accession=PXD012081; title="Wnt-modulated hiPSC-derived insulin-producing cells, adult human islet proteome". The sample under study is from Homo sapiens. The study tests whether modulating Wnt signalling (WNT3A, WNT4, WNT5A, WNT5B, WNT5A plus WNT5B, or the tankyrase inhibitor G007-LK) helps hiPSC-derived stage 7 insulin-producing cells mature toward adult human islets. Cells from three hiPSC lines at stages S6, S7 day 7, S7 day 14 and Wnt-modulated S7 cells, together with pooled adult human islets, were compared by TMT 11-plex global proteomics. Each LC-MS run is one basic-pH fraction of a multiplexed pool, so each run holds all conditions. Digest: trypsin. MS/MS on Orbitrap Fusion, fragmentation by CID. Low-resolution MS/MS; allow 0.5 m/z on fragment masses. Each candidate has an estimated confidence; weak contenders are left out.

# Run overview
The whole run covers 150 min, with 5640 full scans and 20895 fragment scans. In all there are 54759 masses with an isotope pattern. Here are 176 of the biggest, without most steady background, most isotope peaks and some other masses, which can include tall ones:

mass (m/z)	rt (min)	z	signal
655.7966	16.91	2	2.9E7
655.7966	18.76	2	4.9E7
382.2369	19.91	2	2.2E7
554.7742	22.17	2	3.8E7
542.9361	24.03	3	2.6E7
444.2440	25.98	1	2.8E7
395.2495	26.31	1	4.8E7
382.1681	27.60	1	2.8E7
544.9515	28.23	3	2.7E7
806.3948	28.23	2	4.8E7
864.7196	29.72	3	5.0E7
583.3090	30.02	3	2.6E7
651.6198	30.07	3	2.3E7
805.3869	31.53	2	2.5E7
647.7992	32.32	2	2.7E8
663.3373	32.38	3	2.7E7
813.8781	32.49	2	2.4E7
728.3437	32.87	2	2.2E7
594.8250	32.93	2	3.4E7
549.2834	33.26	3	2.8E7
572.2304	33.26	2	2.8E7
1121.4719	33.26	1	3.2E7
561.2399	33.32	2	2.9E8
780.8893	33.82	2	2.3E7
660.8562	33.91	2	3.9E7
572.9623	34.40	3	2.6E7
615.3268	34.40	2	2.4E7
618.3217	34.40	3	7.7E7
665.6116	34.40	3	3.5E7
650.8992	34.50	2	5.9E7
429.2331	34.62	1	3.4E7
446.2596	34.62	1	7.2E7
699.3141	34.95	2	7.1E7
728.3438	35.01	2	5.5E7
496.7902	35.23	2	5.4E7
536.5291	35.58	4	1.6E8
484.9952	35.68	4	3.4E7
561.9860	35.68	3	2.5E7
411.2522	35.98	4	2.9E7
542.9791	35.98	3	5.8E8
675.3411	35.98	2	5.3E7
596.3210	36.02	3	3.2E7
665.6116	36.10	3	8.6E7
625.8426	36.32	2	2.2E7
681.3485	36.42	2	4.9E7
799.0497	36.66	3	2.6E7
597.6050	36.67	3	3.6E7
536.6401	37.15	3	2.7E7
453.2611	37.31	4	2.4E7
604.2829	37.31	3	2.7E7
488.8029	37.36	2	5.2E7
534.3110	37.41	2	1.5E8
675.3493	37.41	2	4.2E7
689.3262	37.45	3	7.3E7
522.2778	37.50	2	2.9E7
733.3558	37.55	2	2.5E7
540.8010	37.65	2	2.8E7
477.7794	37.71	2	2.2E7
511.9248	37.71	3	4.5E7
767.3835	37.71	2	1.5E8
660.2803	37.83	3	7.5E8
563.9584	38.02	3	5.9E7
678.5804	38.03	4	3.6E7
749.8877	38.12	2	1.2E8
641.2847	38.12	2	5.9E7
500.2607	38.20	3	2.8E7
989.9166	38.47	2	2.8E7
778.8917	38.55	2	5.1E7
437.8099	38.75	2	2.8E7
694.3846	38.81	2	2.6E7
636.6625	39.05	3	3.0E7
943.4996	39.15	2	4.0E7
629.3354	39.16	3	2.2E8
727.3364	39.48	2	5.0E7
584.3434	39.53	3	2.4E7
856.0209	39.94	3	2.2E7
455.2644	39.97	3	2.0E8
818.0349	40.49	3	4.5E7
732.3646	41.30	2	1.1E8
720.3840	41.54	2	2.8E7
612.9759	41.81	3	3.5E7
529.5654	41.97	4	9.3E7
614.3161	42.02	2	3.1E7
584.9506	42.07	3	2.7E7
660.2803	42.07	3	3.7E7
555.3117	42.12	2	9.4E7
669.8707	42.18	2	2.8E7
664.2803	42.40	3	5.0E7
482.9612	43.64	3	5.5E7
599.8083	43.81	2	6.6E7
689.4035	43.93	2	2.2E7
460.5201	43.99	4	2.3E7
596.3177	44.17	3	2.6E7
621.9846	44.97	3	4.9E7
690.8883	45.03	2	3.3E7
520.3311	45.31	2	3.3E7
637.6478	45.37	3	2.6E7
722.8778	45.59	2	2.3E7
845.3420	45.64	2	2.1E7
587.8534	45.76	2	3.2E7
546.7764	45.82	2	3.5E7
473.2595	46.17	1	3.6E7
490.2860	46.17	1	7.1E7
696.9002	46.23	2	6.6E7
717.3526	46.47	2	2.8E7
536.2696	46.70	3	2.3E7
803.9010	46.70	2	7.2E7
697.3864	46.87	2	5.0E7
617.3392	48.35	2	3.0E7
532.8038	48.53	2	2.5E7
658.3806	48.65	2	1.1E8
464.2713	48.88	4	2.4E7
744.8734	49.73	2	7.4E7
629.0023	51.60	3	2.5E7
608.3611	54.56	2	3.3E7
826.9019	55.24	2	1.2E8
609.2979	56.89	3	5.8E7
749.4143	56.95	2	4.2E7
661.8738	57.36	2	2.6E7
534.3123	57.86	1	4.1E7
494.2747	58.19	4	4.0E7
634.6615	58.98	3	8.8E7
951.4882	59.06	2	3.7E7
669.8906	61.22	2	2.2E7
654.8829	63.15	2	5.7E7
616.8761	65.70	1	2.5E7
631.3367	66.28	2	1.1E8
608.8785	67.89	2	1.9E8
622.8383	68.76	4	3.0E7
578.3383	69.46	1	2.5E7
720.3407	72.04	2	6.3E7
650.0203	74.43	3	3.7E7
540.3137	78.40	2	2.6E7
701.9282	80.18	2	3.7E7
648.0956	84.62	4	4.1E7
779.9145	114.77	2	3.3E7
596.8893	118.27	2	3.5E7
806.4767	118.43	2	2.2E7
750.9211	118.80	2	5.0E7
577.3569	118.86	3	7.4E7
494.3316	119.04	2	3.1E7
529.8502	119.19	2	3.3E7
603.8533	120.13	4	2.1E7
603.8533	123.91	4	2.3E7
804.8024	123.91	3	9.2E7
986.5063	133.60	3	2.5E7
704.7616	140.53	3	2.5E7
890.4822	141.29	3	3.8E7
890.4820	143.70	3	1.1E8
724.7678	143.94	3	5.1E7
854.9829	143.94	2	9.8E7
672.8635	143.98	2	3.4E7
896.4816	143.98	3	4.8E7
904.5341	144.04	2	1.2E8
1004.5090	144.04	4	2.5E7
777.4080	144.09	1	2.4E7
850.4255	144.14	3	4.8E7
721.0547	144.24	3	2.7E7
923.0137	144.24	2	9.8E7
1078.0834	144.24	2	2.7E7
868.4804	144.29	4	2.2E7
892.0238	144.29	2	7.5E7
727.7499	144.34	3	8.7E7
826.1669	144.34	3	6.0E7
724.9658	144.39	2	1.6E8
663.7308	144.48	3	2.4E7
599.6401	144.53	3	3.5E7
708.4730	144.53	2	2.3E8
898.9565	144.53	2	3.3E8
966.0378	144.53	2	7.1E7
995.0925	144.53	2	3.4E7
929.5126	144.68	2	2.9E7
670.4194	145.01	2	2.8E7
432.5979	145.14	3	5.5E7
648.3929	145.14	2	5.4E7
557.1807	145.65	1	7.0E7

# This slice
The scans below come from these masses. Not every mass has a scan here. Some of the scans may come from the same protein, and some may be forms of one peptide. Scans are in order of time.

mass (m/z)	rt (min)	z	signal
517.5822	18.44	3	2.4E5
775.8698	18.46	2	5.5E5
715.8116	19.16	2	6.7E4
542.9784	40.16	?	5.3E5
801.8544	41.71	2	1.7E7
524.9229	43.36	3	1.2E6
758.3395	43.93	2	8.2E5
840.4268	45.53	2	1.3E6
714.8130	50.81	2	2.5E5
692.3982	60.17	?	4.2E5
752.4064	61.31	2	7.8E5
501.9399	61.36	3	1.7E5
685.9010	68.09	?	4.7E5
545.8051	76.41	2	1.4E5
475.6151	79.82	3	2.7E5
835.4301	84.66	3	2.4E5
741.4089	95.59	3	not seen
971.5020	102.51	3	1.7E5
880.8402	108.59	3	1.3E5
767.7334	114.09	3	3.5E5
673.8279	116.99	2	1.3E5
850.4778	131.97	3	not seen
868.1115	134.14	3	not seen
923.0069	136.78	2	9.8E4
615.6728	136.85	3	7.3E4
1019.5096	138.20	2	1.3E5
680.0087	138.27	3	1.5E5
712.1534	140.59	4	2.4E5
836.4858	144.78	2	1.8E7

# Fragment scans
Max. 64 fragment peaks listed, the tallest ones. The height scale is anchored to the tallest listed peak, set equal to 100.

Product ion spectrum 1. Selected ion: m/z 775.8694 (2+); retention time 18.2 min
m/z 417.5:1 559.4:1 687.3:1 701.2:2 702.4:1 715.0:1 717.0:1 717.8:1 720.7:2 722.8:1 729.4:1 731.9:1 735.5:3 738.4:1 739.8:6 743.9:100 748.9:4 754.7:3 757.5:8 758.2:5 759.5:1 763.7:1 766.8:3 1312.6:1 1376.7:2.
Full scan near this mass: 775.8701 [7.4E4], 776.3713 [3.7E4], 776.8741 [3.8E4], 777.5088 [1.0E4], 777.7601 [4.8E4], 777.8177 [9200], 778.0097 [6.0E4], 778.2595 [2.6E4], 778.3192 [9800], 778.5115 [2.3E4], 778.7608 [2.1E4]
Candidates:
* [+229.1629]-EAEQM[+15.9949]GNELER: 0.90
Fragment assignments: {"1376.7": "b10"}

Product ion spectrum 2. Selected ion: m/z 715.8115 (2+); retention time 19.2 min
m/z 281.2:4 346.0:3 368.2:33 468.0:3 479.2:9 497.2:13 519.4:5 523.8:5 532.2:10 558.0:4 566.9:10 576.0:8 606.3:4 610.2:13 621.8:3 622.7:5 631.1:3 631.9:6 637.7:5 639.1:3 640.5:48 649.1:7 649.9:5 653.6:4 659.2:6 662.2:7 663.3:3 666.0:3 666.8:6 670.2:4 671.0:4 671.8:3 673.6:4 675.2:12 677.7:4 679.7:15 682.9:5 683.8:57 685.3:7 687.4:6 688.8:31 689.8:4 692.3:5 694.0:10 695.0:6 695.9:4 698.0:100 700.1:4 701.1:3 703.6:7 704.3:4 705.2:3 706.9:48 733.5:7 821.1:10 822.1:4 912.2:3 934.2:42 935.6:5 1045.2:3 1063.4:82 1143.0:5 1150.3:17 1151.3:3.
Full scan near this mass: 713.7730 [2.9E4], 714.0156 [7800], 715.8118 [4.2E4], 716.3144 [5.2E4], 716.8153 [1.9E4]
Candidates:
* [+229.1629]-DSSSTNLESM[+15.9949]D: 0.99
Fragment assignments: {"368.2": "y3", "497.2": "y4", "606.3": "b4", "610.2": "y5", "706.9": "precursor-H2O²⁺", "821.1": "b6", "822.1": "b6+i", "912.2": "y8", "934.2": "b7", "1063.4": "b8", "1150.3": "b9", "1151.3": "b9+i"}

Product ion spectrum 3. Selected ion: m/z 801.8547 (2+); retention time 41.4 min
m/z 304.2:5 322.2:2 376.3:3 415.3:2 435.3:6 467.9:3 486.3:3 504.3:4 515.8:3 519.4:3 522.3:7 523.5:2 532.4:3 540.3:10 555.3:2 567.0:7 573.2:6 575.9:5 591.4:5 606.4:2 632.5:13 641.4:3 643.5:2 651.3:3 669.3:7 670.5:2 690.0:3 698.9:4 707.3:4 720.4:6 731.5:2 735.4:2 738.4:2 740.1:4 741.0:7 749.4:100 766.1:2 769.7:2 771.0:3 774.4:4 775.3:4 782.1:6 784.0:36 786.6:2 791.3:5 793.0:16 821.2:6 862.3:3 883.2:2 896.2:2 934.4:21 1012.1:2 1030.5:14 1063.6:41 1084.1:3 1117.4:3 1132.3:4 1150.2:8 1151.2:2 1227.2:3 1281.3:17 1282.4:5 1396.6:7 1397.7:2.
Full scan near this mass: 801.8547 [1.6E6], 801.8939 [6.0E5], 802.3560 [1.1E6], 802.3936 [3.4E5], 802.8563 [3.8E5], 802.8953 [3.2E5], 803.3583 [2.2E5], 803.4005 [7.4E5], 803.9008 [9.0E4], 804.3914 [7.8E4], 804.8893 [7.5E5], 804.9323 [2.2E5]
Compared with scan 2, the neutral mass is about 172.09 Da heavier. Shared peaks include that scan's b4, b6, b7, b8 and b9. Moved by the same mass: scan 2's y3 to 540.3 (y5 here), y4 to 669.3 (y6 here), y5 to 782.1 (y7 here).
Candidates:
* [+229.1629]-DSSSTNLESMDTS: 0.99
Fragment assignments: {"304.2": "y3-H2O", "322.2": "y3", "519.4": "b3", "522.3": "y5-H2O", "540.3": "y5", "606.4": "b4", "651.3": "y6-H2O", "669.3": "y6", "670.5": "y6+i", "707.3": "b5", "782.1": "y7", "793.0": "precursor-H2O²⁺", "821.2": "b6", "934.4": "b7", "1063.6": "b8", "1150.2": "b9", "1151.2": "b9+i", "1281.3": "b10", "1282.4": "b10+i", "1396.6": "b11", "1397.7": "b11+i"}

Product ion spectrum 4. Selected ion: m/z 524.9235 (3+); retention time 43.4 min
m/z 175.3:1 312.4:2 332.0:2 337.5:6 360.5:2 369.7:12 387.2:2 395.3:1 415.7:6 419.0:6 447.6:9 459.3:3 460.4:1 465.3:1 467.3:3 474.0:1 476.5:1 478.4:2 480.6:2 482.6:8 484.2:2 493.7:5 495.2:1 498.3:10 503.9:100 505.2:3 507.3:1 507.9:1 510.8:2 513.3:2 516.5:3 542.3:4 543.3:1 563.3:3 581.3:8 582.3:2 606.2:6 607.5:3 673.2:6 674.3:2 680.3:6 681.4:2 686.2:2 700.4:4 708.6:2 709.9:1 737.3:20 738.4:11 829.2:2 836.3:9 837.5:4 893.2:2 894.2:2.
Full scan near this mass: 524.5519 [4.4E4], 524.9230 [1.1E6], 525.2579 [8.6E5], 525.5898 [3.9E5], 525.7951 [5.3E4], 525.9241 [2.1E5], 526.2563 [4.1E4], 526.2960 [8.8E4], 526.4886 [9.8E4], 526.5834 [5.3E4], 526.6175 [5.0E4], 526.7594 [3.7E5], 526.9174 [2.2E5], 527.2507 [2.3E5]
Candidates:
* [+229.1629]-SYTVGVMM[+15.9949]M[+15.9949]HR: 0.95
Fragment assignments: {"447.6": "y7²⁺", "459.3": "y3", "460.4": "y3+i", "563.3": "b3-H2O", "581.3": "b3", "582.3": "b3+i", "606.2": "y4", "680.3": "b4", "681.4": "b4+i", "737.3": "y5", "738.4": "y5+i", "836.3": "y6"}

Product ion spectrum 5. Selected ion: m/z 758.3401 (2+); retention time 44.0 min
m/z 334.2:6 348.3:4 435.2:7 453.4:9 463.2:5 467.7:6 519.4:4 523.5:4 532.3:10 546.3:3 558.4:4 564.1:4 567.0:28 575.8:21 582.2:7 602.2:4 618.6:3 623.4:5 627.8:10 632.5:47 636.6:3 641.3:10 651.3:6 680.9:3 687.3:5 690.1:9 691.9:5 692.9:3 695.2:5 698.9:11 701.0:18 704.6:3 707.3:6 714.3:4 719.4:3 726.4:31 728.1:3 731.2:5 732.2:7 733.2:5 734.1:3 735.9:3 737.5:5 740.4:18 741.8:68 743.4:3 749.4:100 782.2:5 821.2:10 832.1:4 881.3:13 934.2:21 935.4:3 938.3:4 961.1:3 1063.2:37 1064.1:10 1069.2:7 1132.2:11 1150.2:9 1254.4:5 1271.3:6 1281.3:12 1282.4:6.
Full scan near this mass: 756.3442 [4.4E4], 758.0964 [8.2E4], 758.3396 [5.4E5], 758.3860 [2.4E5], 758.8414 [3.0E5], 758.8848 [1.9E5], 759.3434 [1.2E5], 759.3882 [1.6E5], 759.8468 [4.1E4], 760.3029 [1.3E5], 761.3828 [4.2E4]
Compared with scan 3, the neutral mass is about 87.03 Da lighter. Recurring here: scan 3's b5, b6, b7, b8, b9 and b10. Moved by the same mass: scan 3's y7 to 695.2 (y6 here).
Candidates:
* [+229.1629]-DSSSTNLESMDT: 0.99
Fragment assignments: {"564.1": "y5-H2O", "690.1": "b5-NH3", "695.2": "y6", "707.3": "b5", "749.4": "precursor-H2O²⁺", "821.2": "b6", "934.2": "b7", "1063.2": "b8", "1064.1": "b8+i", "1132.2": "b9-H2O", "1150.2": "b9", "1281.3": "b10", "1282.4": "b10+i"}

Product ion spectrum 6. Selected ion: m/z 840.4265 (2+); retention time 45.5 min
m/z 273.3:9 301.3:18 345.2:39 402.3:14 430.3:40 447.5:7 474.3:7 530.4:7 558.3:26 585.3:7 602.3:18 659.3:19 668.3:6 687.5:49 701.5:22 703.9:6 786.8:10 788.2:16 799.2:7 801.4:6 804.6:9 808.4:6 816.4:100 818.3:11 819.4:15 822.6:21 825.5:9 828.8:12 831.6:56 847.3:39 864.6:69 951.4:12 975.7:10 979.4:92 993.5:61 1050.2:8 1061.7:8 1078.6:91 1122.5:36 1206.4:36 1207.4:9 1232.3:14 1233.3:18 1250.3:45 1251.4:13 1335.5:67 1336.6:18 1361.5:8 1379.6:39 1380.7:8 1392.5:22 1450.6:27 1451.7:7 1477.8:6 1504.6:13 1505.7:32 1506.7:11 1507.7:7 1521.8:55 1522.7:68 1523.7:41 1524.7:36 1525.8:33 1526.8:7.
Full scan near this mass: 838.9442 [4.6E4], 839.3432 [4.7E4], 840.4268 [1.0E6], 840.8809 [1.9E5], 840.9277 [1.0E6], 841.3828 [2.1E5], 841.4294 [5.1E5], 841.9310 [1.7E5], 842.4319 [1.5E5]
Candidates:
* [+229.1629]-AEQEEYVQEGIR: 0.99
Fragment assignments: {"273.3": "a1", "301.3": "b1", "345.2": "y3", "402.3": "a2", "430.3": "b2", "474.3": "y4", "530.4": "a3", "558.3": "b3", "585.3": "y5-NH3", "602.3": "y5", "659.3": "a4", "687.5": "b4", "701.5": "y6", "788.2": "a5", "799.2": "b5-NH3", "816.4": "b5", "831.6": "precursor-H2O²⁺", "864.6": "y7", "951.4": "a6", "979.4": "b6", "993.5": "y8", "1078.6": "b7", "1122.5": "y9", "1206.4": "b8", "1207.4": "b8+i", "1250.3": "y10", "1251.4": "y10+i", "1335.5": "b9", "1336.6": "b9+i", "1361.5": "y11-H2O", "1379.6": "y11", "1380.7": "y11+i", "1392.5": "b10", "1477.8": "a11", "1505.7": "b11", "1506.7": "b11+i"}

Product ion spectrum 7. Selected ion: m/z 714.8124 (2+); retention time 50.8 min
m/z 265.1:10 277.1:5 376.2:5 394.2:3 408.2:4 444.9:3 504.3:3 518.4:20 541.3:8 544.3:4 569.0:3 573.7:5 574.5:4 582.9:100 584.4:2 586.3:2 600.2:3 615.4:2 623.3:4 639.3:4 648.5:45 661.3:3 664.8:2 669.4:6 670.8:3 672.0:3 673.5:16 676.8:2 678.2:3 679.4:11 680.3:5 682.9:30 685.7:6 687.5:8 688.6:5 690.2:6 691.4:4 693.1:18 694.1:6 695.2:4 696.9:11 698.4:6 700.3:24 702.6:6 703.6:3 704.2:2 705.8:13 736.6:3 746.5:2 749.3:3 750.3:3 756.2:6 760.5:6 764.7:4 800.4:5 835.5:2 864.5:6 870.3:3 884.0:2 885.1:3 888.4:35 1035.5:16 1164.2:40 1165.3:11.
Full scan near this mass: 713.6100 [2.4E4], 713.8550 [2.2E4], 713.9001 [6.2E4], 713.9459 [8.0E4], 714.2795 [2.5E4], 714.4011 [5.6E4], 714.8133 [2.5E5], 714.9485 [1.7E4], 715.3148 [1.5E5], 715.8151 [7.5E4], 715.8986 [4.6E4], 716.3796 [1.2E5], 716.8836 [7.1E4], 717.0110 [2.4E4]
Candidates:
* [+229.1629]-AGGEESQFEMD: 0.99
Fragment assignments: {"265.1": "y2", "394.2": "y3", "541.3": "y4", "544.3": "b4", "669.4": "y5", "673.5": "b5", "705.8": "precursor-H2O²⁺", "756.2": "y6", "760.5": "b6", "870.3": "b7-H2O", "888.4": "b7", "1035.5": "b8", "1164.2": "b9", "1165.3": "b9+i"}

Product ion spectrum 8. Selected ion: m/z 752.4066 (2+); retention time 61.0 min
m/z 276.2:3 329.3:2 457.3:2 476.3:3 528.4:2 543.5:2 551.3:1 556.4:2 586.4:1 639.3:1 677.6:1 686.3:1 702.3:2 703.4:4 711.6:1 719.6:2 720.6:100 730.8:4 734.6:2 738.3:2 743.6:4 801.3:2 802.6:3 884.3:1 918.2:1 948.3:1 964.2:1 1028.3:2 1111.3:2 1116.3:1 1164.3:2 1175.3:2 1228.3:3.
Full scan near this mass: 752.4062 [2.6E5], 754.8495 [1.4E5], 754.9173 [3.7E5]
Candidates:
* [+229.1629]-VQVM[+15.9949]VPEAETR: 0.99
Fragment assignments: {"276.2": "y2", "476.3": "y4", "702.3": "y6", "703.4": "b4", "743.6": "precursor-H2O²⁺", "802.6": "b5"}

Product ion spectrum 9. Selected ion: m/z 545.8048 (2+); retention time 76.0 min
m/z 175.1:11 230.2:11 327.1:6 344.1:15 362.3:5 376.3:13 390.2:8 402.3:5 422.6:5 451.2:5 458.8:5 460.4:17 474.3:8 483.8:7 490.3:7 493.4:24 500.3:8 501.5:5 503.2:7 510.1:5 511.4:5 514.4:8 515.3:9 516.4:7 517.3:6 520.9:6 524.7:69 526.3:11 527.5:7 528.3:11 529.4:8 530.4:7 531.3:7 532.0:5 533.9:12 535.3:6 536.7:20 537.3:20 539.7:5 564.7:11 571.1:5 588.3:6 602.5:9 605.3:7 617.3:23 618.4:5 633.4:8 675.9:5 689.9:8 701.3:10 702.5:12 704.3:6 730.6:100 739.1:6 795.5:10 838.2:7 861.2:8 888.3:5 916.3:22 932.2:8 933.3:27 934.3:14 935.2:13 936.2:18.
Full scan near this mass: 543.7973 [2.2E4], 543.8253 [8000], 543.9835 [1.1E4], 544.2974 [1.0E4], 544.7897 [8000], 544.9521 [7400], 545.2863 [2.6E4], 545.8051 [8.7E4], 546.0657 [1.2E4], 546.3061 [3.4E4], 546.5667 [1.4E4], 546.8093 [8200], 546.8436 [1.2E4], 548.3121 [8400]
Candidates:
* [+229.1629]-MLGAQWR: 0.90
Fragment assignments: {"175.1": "y1", "474.3": "b2", "503.2": "a3", "531.3": "b3", "536.7": "precursor-H2O²⁺", "602.5": "b4", "617.3": "y5", "618.4": "y5+i", "702.5": "a5", "730.6": "y6"}

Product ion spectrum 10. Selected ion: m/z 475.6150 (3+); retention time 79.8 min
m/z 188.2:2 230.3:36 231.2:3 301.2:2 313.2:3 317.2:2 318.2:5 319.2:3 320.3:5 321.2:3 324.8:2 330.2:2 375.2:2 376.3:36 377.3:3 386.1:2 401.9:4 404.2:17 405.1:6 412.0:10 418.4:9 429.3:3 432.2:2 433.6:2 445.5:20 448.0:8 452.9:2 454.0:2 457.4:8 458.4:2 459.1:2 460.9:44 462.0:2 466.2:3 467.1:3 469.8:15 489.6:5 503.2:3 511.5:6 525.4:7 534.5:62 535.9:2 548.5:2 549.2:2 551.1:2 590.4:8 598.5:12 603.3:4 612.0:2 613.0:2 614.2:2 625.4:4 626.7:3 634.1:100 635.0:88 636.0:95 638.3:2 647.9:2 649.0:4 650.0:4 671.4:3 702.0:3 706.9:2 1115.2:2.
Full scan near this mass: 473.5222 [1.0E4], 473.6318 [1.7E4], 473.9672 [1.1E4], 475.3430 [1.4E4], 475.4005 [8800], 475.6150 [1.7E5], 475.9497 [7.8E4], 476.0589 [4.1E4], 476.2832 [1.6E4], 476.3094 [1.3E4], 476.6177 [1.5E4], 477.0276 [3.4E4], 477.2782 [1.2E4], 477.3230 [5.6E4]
Candidates:
* [+229.1629]-SSM[+15.9949]RAASLK[+229.1629]: 0.90
Fragment assignments: {"317.2": "b1", "376.3": "y1", "377.3": "y1+i", "404.2": "b2", "405.1": "b2+i", "469.8": "precursor-H2O³⁺", "511.5": "y7²⁺", "525.4": "b8²⁺"}

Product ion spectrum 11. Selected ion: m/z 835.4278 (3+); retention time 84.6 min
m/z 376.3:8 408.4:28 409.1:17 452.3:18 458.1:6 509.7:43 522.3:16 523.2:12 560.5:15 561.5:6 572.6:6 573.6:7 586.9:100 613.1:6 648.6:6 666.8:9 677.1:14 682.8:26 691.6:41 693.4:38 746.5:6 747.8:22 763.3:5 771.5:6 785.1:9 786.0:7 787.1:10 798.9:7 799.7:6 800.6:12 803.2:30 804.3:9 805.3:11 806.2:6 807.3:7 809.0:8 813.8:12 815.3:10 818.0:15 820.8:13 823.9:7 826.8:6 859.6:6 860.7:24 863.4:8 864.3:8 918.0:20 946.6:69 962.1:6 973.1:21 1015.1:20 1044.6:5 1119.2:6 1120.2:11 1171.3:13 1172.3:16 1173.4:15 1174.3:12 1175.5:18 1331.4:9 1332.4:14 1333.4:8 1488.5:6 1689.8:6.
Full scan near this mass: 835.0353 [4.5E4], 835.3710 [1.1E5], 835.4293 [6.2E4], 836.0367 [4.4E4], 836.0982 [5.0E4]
Candidates: no peptide assigned

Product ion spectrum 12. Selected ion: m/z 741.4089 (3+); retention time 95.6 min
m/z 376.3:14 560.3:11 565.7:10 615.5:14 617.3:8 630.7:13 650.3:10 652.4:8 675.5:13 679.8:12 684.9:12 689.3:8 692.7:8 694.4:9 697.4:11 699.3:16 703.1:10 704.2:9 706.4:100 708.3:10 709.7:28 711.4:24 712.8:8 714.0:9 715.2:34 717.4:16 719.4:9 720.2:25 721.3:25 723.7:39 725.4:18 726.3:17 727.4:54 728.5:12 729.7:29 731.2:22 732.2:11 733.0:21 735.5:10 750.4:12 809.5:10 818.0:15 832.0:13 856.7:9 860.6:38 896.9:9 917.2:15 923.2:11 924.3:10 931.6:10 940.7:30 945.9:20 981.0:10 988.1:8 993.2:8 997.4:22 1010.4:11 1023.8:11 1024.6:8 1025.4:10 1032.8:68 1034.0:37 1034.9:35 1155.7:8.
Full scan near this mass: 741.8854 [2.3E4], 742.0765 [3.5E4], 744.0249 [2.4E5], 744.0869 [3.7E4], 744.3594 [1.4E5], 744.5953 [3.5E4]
Candidates:
* [+229.1629]-LSSARPGGLGSSSLYGLGASR: 0.99
Fragment assignments: {"560.3": "y6", "650.3": "b12²⁺", "706.4": "y7-NH3", "723.7": "y7", "727.4": "b5-NH3", "728.5": "b5-NH3+i", "735.5": "precursor-H2O³⁺", "750.4": "b14²⁺", "818.0": "y17²⁺", "832.0": "b15²⁺", "860.6": "b16²⁺", "896.9": "y19²⁺", "917.2": "b17²⁺", "940.7": "y20²⁺", "945.9": "b18²⁺", "981.0": "b19²⁺", "1010.4": "y10"}

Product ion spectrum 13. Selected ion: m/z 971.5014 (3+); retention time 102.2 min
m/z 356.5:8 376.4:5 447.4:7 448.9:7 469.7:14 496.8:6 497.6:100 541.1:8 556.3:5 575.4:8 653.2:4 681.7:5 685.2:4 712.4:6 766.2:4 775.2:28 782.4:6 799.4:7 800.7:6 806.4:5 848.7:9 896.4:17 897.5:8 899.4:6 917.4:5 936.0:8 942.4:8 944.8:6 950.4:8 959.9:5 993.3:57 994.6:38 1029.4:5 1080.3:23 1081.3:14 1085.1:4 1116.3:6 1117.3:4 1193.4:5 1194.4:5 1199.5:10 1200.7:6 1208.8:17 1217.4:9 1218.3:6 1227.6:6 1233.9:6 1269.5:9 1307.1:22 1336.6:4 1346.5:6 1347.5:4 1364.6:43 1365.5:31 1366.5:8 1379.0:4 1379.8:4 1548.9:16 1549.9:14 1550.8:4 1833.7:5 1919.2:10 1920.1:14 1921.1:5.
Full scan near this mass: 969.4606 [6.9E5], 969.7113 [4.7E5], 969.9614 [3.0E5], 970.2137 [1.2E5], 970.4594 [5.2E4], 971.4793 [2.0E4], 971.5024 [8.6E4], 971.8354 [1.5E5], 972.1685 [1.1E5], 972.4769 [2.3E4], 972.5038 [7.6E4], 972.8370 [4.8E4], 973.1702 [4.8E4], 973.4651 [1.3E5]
Candidates:
* [+229.1629]-APVPSTC[+57.0215]SSTFPEELSPPSHQAK[+229.1629]: 0.99
Fragment assignments: {"447.4": "y2", "448.9": "y6²⁺", "497.6": "y7²⁺ or b3", "541.1": "y8²⁺", "575.4": "y3", "712.4": "y4", "775.2": "y12²⁺", "782.4": "b6", "799.4": "y5", "848.7": "y13²⁺", "896.4": "y6", "897.5": "y6+i", "993.3": "y7", "1029.4": "b8", "1080.3": "y8", "1081.3": "y8+i", "1193.4": "y9", "1194.4": "y9+i", "1199.5": "b10-H2O or y20-H2O²⁺", "1208.8": "y20²⁺", "1217.4": "b10", "1218.3": "b10+i", "1269.5": "b22²⁺", "1307.1": "y22²⁺", "1346.5": "b11-H2O", "1347.5": "b11-H2O+i", "1364.6": "b11", "1365.5": "b11+i", "1548.9": "y12", "1549.9": "y12+i"}

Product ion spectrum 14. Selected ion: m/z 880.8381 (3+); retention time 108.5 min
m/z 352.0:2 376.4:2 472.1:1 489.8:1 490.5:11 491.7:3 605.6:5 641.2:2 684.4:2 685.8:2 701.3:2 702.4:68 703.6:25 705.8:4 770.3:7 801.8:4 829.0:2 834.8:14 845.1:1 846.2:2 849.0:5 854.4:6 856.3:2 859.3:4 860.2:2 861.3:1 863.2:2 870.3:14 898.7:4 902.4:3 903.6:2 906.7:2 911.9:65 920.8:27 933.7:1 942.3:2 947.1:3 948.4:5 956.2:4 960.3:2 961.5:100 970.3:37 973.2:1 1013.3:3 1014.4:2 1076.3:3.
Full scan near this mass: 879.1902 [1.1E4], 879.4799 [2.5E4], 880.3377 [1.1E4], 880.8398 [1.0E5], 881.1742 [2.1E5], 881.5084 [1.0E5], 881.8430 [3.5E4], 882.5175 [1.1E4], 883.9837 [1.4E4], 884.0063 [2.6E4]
Candidates:
* [+229.1629]-K[+229.1629]YVQM[+15.9949]REEASDLLLNK[+229.1629]: 0.90
Fragment assignments: {"490.5": "y2", "849.0": "b10²⁺", "1076.3": "b14²⁺"}

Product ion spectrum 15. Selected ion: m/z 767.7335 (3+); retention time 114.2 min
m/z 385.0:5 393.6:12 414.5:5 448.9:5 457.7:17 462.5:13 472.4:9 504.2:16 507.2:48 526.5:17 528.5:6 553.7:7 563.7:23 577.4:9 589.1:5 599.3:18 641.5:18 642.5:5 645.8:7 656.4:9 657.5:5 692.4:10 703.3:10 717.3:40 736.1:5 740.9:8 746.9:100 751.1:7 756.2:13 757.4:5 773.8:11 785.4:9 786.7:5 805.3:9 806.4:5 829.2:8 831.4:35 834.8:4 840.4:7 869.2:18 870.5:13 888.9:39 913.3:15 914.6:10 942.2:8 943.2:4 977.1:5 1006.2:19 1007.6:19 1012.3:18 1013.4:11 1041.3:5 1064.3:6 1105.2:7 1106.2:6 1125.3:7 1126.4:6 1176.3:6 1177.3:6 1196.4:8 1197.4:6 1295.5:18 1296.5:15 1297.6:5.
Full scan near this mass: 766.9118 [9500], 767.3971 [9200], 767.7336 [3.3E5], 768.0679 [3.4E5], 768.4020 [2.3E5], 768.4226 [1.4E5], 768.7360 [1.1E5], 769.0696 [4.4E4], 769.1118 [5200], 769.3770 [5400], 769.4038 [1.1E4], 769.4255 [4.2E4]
Candidates:
* [+229.1629]-ALNQEQVIAVHIDN[+0.9840]GFM[+15.9949]R: 0.98
Fragment assignments: {"599.3": "b9²⁺", "656.4": "b4", "657.5": "b4+i", "717.3": "b11²⁺", "756.2": "y6", "757.4": "y6+i", "773.8": "b12²⁺", "785.4": "b5", "831.4": "b13²⁺", "869.2": "y7", "888.9": "b14²⁺", "913.3": "b6", "1006.2": "y8", "1012.3": "b7", "1013.4": "b7+i", "1105.2": "y9", "1106.2": "y9+i", "1125.3": "b8", "1126.4": "b8+i", "1176.3": "y10", "1177.3": "y10+i", "1196.4": "b9", "1197.4": "b9+i", "1295.5": "b10", "1296.5": "b10+i"}

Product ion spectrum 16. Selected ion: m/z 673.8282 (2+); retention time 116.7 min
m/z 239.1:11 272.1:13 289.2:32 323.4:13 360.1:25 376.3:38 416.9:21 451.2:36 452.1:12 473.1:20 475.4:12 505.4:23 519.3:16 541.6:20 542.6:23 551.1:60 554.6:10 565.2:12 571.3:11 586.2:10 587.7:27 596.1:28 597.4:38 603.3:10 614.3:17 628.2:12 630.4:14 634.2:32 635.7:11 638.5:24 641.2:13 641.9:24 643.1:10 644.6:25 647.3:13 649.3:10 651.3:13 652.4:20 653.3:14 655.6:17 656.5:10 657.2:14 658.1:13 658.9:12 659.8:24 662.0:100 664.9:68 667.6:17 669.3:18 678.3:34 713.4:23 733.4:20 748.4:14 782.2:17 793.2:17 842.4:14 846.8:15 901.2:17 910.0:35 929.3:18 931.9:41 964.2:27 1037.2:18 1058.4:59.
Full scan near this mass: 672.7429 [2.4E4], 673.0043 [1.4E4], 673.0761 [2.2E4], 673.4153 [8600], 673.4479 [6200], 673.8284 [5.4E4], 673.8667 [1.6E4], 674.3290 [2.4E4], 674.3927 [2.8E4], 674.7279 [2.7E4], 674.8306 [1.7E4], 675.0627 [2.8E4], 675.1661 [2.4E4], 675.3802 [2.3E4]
Candidates:
* [+42.0106]-M[+15.9949]IDSEAHEK[+229.1629]: 0.55
Fragment assignments: {"376.3": "y1", "505.4": "y2", "634.2": "b5", "664.9": "precursor-H2O²⁺", "713.4": "y4", "842.4": "y5 or b7"}

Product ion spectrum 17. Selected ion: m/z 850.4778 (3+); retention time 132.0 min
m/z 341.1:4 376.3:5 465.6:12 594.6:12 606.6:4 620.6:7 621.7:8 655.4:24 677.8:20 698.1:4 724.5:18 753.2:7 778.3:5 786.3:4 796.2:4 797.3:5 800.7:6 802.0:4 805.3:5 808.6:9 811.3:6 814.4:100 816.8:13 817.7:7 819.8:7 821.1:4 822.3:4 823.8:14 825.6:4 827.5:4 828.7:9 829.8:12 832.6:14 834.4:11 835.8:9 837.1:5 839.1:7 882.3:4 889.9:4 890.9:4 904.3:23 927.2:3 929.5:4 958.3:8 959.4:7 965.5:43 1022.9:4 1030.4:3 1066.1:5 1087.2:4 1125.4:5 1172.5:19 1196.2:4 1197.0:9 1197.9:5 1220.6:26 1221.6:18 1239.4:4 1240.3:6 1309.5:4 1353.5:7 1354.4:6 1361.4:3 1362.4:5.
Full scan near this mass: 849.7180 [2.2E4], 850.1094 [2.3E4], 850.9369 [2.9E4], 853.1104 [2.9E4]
Candidates: no peptide assigned

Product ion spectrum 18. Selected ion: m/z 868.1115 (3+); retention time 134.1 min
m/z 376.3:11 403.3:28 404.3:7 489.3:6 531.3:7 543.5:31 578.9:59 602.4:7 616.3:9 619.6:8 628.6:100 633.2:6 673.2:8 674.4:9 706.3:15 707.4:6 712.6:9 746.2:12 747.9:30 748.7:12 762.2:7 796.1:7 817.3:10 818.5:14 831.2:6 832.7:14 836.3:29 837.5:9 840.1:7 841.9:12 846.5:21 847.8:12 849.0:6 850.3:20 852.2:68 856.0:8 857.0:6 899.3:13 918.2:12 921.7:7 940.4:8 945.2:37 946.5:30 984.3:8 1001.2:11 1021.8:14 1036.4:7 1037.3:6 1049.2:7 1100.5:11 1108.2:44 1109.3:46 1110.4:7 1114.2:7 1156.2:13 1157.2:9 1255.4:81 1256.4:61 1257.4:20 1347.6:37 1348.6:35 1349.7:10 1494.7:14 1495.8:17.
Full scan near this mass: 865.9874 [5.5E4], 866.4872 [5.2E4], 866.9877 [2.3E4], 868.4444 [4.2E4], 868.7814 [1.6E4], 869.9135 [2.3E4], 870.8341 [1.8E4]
Candidates:
* [+229.1629]-GEEAGPEGEAVPAAPAGPALAQPSSL: 0.90
Fragment assignments: {"403.3": "y4", "404.3": "y4+i", "531.3": "y5", "602.4": "y6", "616.3": "b4", "673.2": "b5", "712.6": "b13²⁺", "747.9": "b14²⁺", "796.1": "b15²⁺", "899.3": "b7", "940.4": "y10", "1001.2": "b20²⁺", "1036.4": "b21²⁺", "1100.5": "b22²⁺", "1108.2": "y12", "1156.2": "b10", "1157.2": "b10+i", "1255.4": "b11", "1256.4": "b11+i", "1347.6": "y15", "1348.6": "y15+i", "1494.7": "b14"}

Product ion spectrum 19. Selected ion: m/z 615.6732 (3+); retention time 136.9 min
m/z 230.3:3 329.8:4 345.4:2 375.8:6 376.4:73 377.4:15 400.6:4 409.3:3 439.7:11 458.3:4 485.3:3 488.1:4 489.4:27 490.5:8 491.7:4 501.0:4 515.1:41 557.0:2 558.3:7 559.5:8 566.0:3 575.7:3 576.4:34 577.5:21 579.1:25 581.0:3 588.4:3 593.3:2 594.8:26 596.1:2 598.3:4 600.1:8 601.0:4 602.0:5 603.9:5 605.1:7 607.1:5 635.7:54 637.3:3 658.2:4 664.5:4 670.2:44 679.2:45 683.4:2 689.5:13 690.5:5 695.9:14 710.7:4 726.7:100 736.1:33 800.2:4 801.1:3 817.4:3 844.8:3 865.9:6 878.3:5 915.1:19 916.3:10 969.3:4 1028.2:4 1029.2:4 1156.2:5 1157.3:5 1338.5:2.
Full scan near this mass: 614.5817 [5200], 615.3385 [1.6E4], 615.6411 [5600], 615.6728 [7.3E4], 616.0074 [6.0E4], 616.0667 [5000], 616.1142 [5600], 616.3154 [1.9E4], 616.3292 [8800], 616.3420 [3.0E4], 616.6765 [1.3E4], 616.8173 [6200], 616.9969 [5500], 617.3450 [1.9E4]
Candidates:
* [+229.1629]-EDYYDIQLSIK[+229.1629]: 0.99
Fragment assignments: {"345.4": "y4²⁺", "376.4": "y1", "377.4": "y1+i", "409.3": "y5²⁺", "458.3": "b5²⁺", "489.4": "y2", "490.5": "y2+i", "515.1": "b6²⁺", "576.4": "y3", "579.1": "b7²⁺", "605.1": "y8²⁺", "635.7": "b8²⁺", "637.3": "b3", "670.2": "b9-H2O²⁺", "679.2": "b9²⁺", "689.5": "y4", "690.5": "y4+i", "726.7": "b10-H2O²⁺", "817.4": "y5"}

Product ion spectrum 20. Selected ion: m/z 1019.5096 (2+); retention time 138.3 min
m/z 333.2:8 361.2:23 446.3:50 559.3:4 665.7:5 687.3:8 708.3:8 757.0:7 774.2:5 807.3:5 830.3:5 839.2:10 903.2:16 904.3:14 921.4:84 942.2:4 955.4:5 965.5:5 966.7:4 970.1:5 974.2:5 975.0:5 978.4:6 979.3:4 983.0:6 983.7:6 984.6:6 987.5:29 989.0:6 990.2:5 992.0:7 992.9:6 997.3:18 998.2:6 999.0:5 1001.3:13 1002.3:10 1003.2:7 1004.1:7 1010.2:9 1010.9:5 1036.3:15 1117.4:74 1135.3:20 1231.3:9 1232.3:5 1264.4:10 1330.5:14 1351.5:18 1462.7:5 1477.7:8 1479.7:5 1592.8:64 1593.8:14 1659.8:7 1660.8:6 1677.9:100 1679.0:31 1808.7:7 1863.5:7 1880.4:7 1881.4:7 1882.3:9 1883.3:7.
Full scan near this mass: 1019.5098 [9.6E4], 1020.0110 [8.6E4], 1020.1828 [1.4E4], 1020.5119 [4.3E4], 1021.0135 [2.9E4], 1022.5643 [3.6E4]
Candidates:
* [+229.1629]-MPTQSEVDNVFDTGLR: 0.99
Fragment assignments: {"333.2": "a1", "361.2": "b1", "446.3": "y4", "687.3": "b4", "708.3": "y6", "774.2": "b5", "807.3": "y7", "830.3": "y15-H2O²⁺", "839.2": "y15²⁺", "903.2": "b6", "921.4": "y8", "1010.2": "precursor-H2O²⁺", "1036.3": "y9", "1117.4": "b8", "1135.3": "y10", "1231.3": "b9", "1232.3": "b9+i", "1264.4": "y11", "1330.5": "b10", "1351.5": "y12", "1477.7": "b11", "1479.7": "y13", "1592.8": "b12", "1593.8": "b12+i", "1659.8": "y15-H2O", "1677.9": "y15", "1679.0": "y15+i"}

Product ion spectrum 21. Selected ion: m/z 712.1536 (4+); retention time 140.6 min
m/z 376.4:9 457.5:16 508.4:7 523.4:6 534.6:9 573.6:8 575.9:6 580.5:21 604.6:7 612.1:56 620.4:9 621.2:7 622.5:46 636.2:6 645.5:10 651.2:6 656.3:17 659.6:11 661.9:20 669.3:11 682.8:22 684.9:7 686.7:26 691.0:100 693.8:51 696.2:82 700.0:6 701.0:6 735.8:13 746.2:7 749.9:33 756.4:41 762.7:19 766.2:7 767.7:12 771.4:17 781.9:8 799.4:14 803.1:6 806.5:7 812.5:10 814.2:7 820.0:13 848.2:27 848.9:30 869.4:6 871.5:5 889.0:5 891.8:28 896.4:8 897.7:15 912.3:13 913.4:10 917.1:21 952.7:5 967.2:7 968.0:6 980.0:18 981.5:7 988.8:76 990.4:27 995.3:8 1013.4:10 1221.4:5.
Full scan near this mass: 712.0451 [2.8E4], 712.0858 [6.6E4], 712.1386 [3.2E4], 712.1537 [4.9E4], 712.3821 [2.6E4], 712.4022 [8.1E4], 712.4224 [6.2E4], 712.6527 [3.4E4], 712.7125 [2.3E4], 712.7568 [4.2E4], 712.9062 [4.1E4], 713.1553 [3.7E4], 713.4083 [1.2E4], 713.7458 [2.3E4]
Candidates:
* [+229.1629]-EEVVLLTHGDSVDK[+229.1629]VADGFK[+229.1629]: 0.99
Fragment assignments: {"376.4": "y1", "523.4": "y2", "575.9": "b8²⁺", "580.5": "y3", "604.6": "b9²⁺", "612.1": "y13³⁺ or y7²⁺", "645.5": "y14³⁺", "661.9": "b10²⁺", "756.4": "b17³⁺", "762.7": "y10²⁺", "799.4": "b5", "812.5": "b13²⁺", "820.0": "y11²⁺", "848.9": "y12²⁺", "917.1": "y13²⁺"}

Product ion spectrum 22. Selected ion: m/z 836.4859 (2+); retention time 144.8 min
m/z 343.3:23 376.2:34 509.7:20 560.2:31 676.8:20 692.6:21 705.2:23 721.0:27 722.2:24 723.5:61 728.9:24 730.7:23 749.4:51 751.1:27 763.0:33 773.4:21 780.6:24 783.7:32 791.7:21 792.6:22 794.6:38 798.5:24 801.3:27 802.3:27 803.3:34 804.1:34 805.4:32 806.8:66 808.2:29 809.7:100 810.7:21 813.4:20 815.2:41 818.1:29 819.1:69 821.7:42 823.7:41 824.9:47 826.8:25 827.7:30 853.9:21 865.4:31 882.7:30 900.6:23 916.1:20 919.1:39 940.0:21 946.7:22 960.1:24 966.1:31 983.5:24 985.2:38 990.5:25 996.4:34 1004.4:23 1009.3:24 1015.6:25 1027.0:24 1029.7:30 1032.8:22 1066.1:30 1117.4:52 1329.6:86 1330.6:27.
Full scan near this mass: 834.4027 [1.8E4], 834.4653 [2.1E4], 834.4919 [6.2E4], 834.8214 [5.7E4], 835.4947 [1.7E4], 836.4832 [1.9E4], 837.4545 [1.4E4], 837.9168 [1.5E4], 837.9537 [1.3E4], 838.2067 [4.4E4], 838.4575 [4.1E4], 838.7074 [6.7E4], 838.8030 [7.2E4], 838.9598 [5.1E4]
Candidates:
* [+229.1629]-LPDIFEAQIAGLR: 0.35
Fragment assignments: {"343.3": "b1", "815.2": "b5", "1004.4": "y9", "1117.4": "y10", "1329.6": "y12", "1330.6": "y12+i"}

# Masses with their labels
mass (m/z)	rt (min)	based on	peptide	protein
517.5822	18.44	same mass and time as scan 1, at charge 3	[+229.1629]-EAEQM[+15.9949]GNELER	NUMA1
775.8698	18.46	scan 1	[+229.1629]-EAEQM[+15.9949]GNELER	NUMA1
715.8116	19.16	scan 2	[+229.1629]-DSSSTNLESM[+15.9949]D	CAND1
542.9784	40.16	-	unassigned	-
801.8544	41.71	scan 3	[+229.1629]-DSSSTNLESMDTS	CAND1
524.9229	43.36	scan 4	[+229.1629]-SYTVGVMM[+15.9949]M[+15.9949]HR	SERPINH1
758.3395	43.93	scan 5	[+229.1629]-DSSSTNLESMDT	CAND1
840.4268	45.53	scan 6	[+229.1629]-AEQEEYVQEGIR	MYO1E (or a close relative)
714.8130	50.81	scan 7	[+229.1629]-AGGEESQFEMD	EIF4EBP1
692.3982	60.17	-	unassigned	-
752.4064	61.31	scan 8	[+229.1629]-VQVM[+15.9949]VPEAETR	NOMO1 (or a close relative)
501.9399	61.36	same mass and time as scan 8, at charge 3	[+229.1629]-VQVM[+15.9949]VPEAETR	NOMO1 (or a close relative)
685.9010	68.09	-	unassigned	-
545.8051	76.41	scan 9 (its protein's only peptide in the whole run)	[+229.1629]-MLGAQWR	MATR3 (rests on one peptide)
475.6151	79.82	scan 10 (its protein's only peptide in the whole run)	[+229.1629]-SSM[+15.9949]RAASLK[+229.1629]	BLTP1 (rests on one peptide)
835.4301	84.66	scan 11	unassigned	-
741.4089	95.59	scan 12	[+229.1629]-LSSARPGGLGSSSLYGLGASR	KRT7 (or a close relative)
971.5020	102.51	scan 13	[+229.1629]-APVPSTC[+57.0215]SSTFPEELSPPSHQAK[+229.1629]	NUMA1
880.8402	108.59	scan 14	[+229.1629]-K[+229.1629]YVQM[+15.9949]REEASDLLLNK[+229.1629]	MYO1E
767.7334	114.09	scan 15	[+229.1629]-ALNQEQVIAVHIDN[+0.9840]GFM[+15.9949]R	GMPS
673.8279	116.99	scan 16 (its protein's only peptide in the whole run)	[+42.0106]-M[+15.9949]IDSEAHEK[+229.1629] (uncertain)	SLC25A52, if the peptide is right (rests on one peptide)
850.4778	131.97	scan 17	unassigned	-
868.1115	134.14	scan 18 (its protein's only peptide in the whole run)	[+229.1629]-GEEAGPEGEAVPAAPAGPALAQPSSL	SLC25A29 (rests on one peptide)
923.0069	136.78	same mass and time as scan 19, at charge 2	[+229.1629]-EDYYDIQLSIK[+229.1629]	USP7
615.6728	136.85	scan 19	[+229.1629]-EDYYDIQLSIK[+229.1629]	USP7
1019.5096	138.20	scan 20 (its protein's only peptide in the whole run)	[+229.1629]-MPTQSEVDNVFDTGLR	ATG101 (rests on one peptide)
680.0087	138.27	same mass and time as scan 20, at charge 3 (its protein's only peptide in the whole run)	[+229.1629]-MPTQSEVDNVFDTGLR	ATG101 (rests on one peptide)
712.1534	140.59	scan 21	[+229.1629]-EEVVLLTHGDSVDK[+229.1629]VADGFK[+229.1629]	GMPS
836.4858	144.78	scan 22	[+229.1629]-LPDIFEAQIAGLR (only a guess)	KRT7 (or a close relative), if the peptide is right

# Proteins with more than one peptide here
- Scans 1 and 13: 2 peptides of Nuclear mitotic apparatus protein 1 (NUMA1, Q14980). These scans cover residues 154-176 and 973-983 of its 2115 residues.
- Scans 2, 3 and 5: 3 peptides of Cullin-associated NEDD8-dissociated protein 1 (CAND1, Q86VP6). These scans cover residues 1218-1230 of its 1230 residues.
- Scans 6 and 14: 2 peptides of Unconventional myosin-Ie (MYO1E, Q12965). These scans cover residues 423-434 and 714-729 of its 1108 residues. 1 of the peptides could also come from a close relative.
- Scans 15 and 21: 2 peptides of GMP synthase [glutamine-hydrolyzing] (GMPS, P49915). These scans cover residues 146-165 and 259-276 of its 693 residues.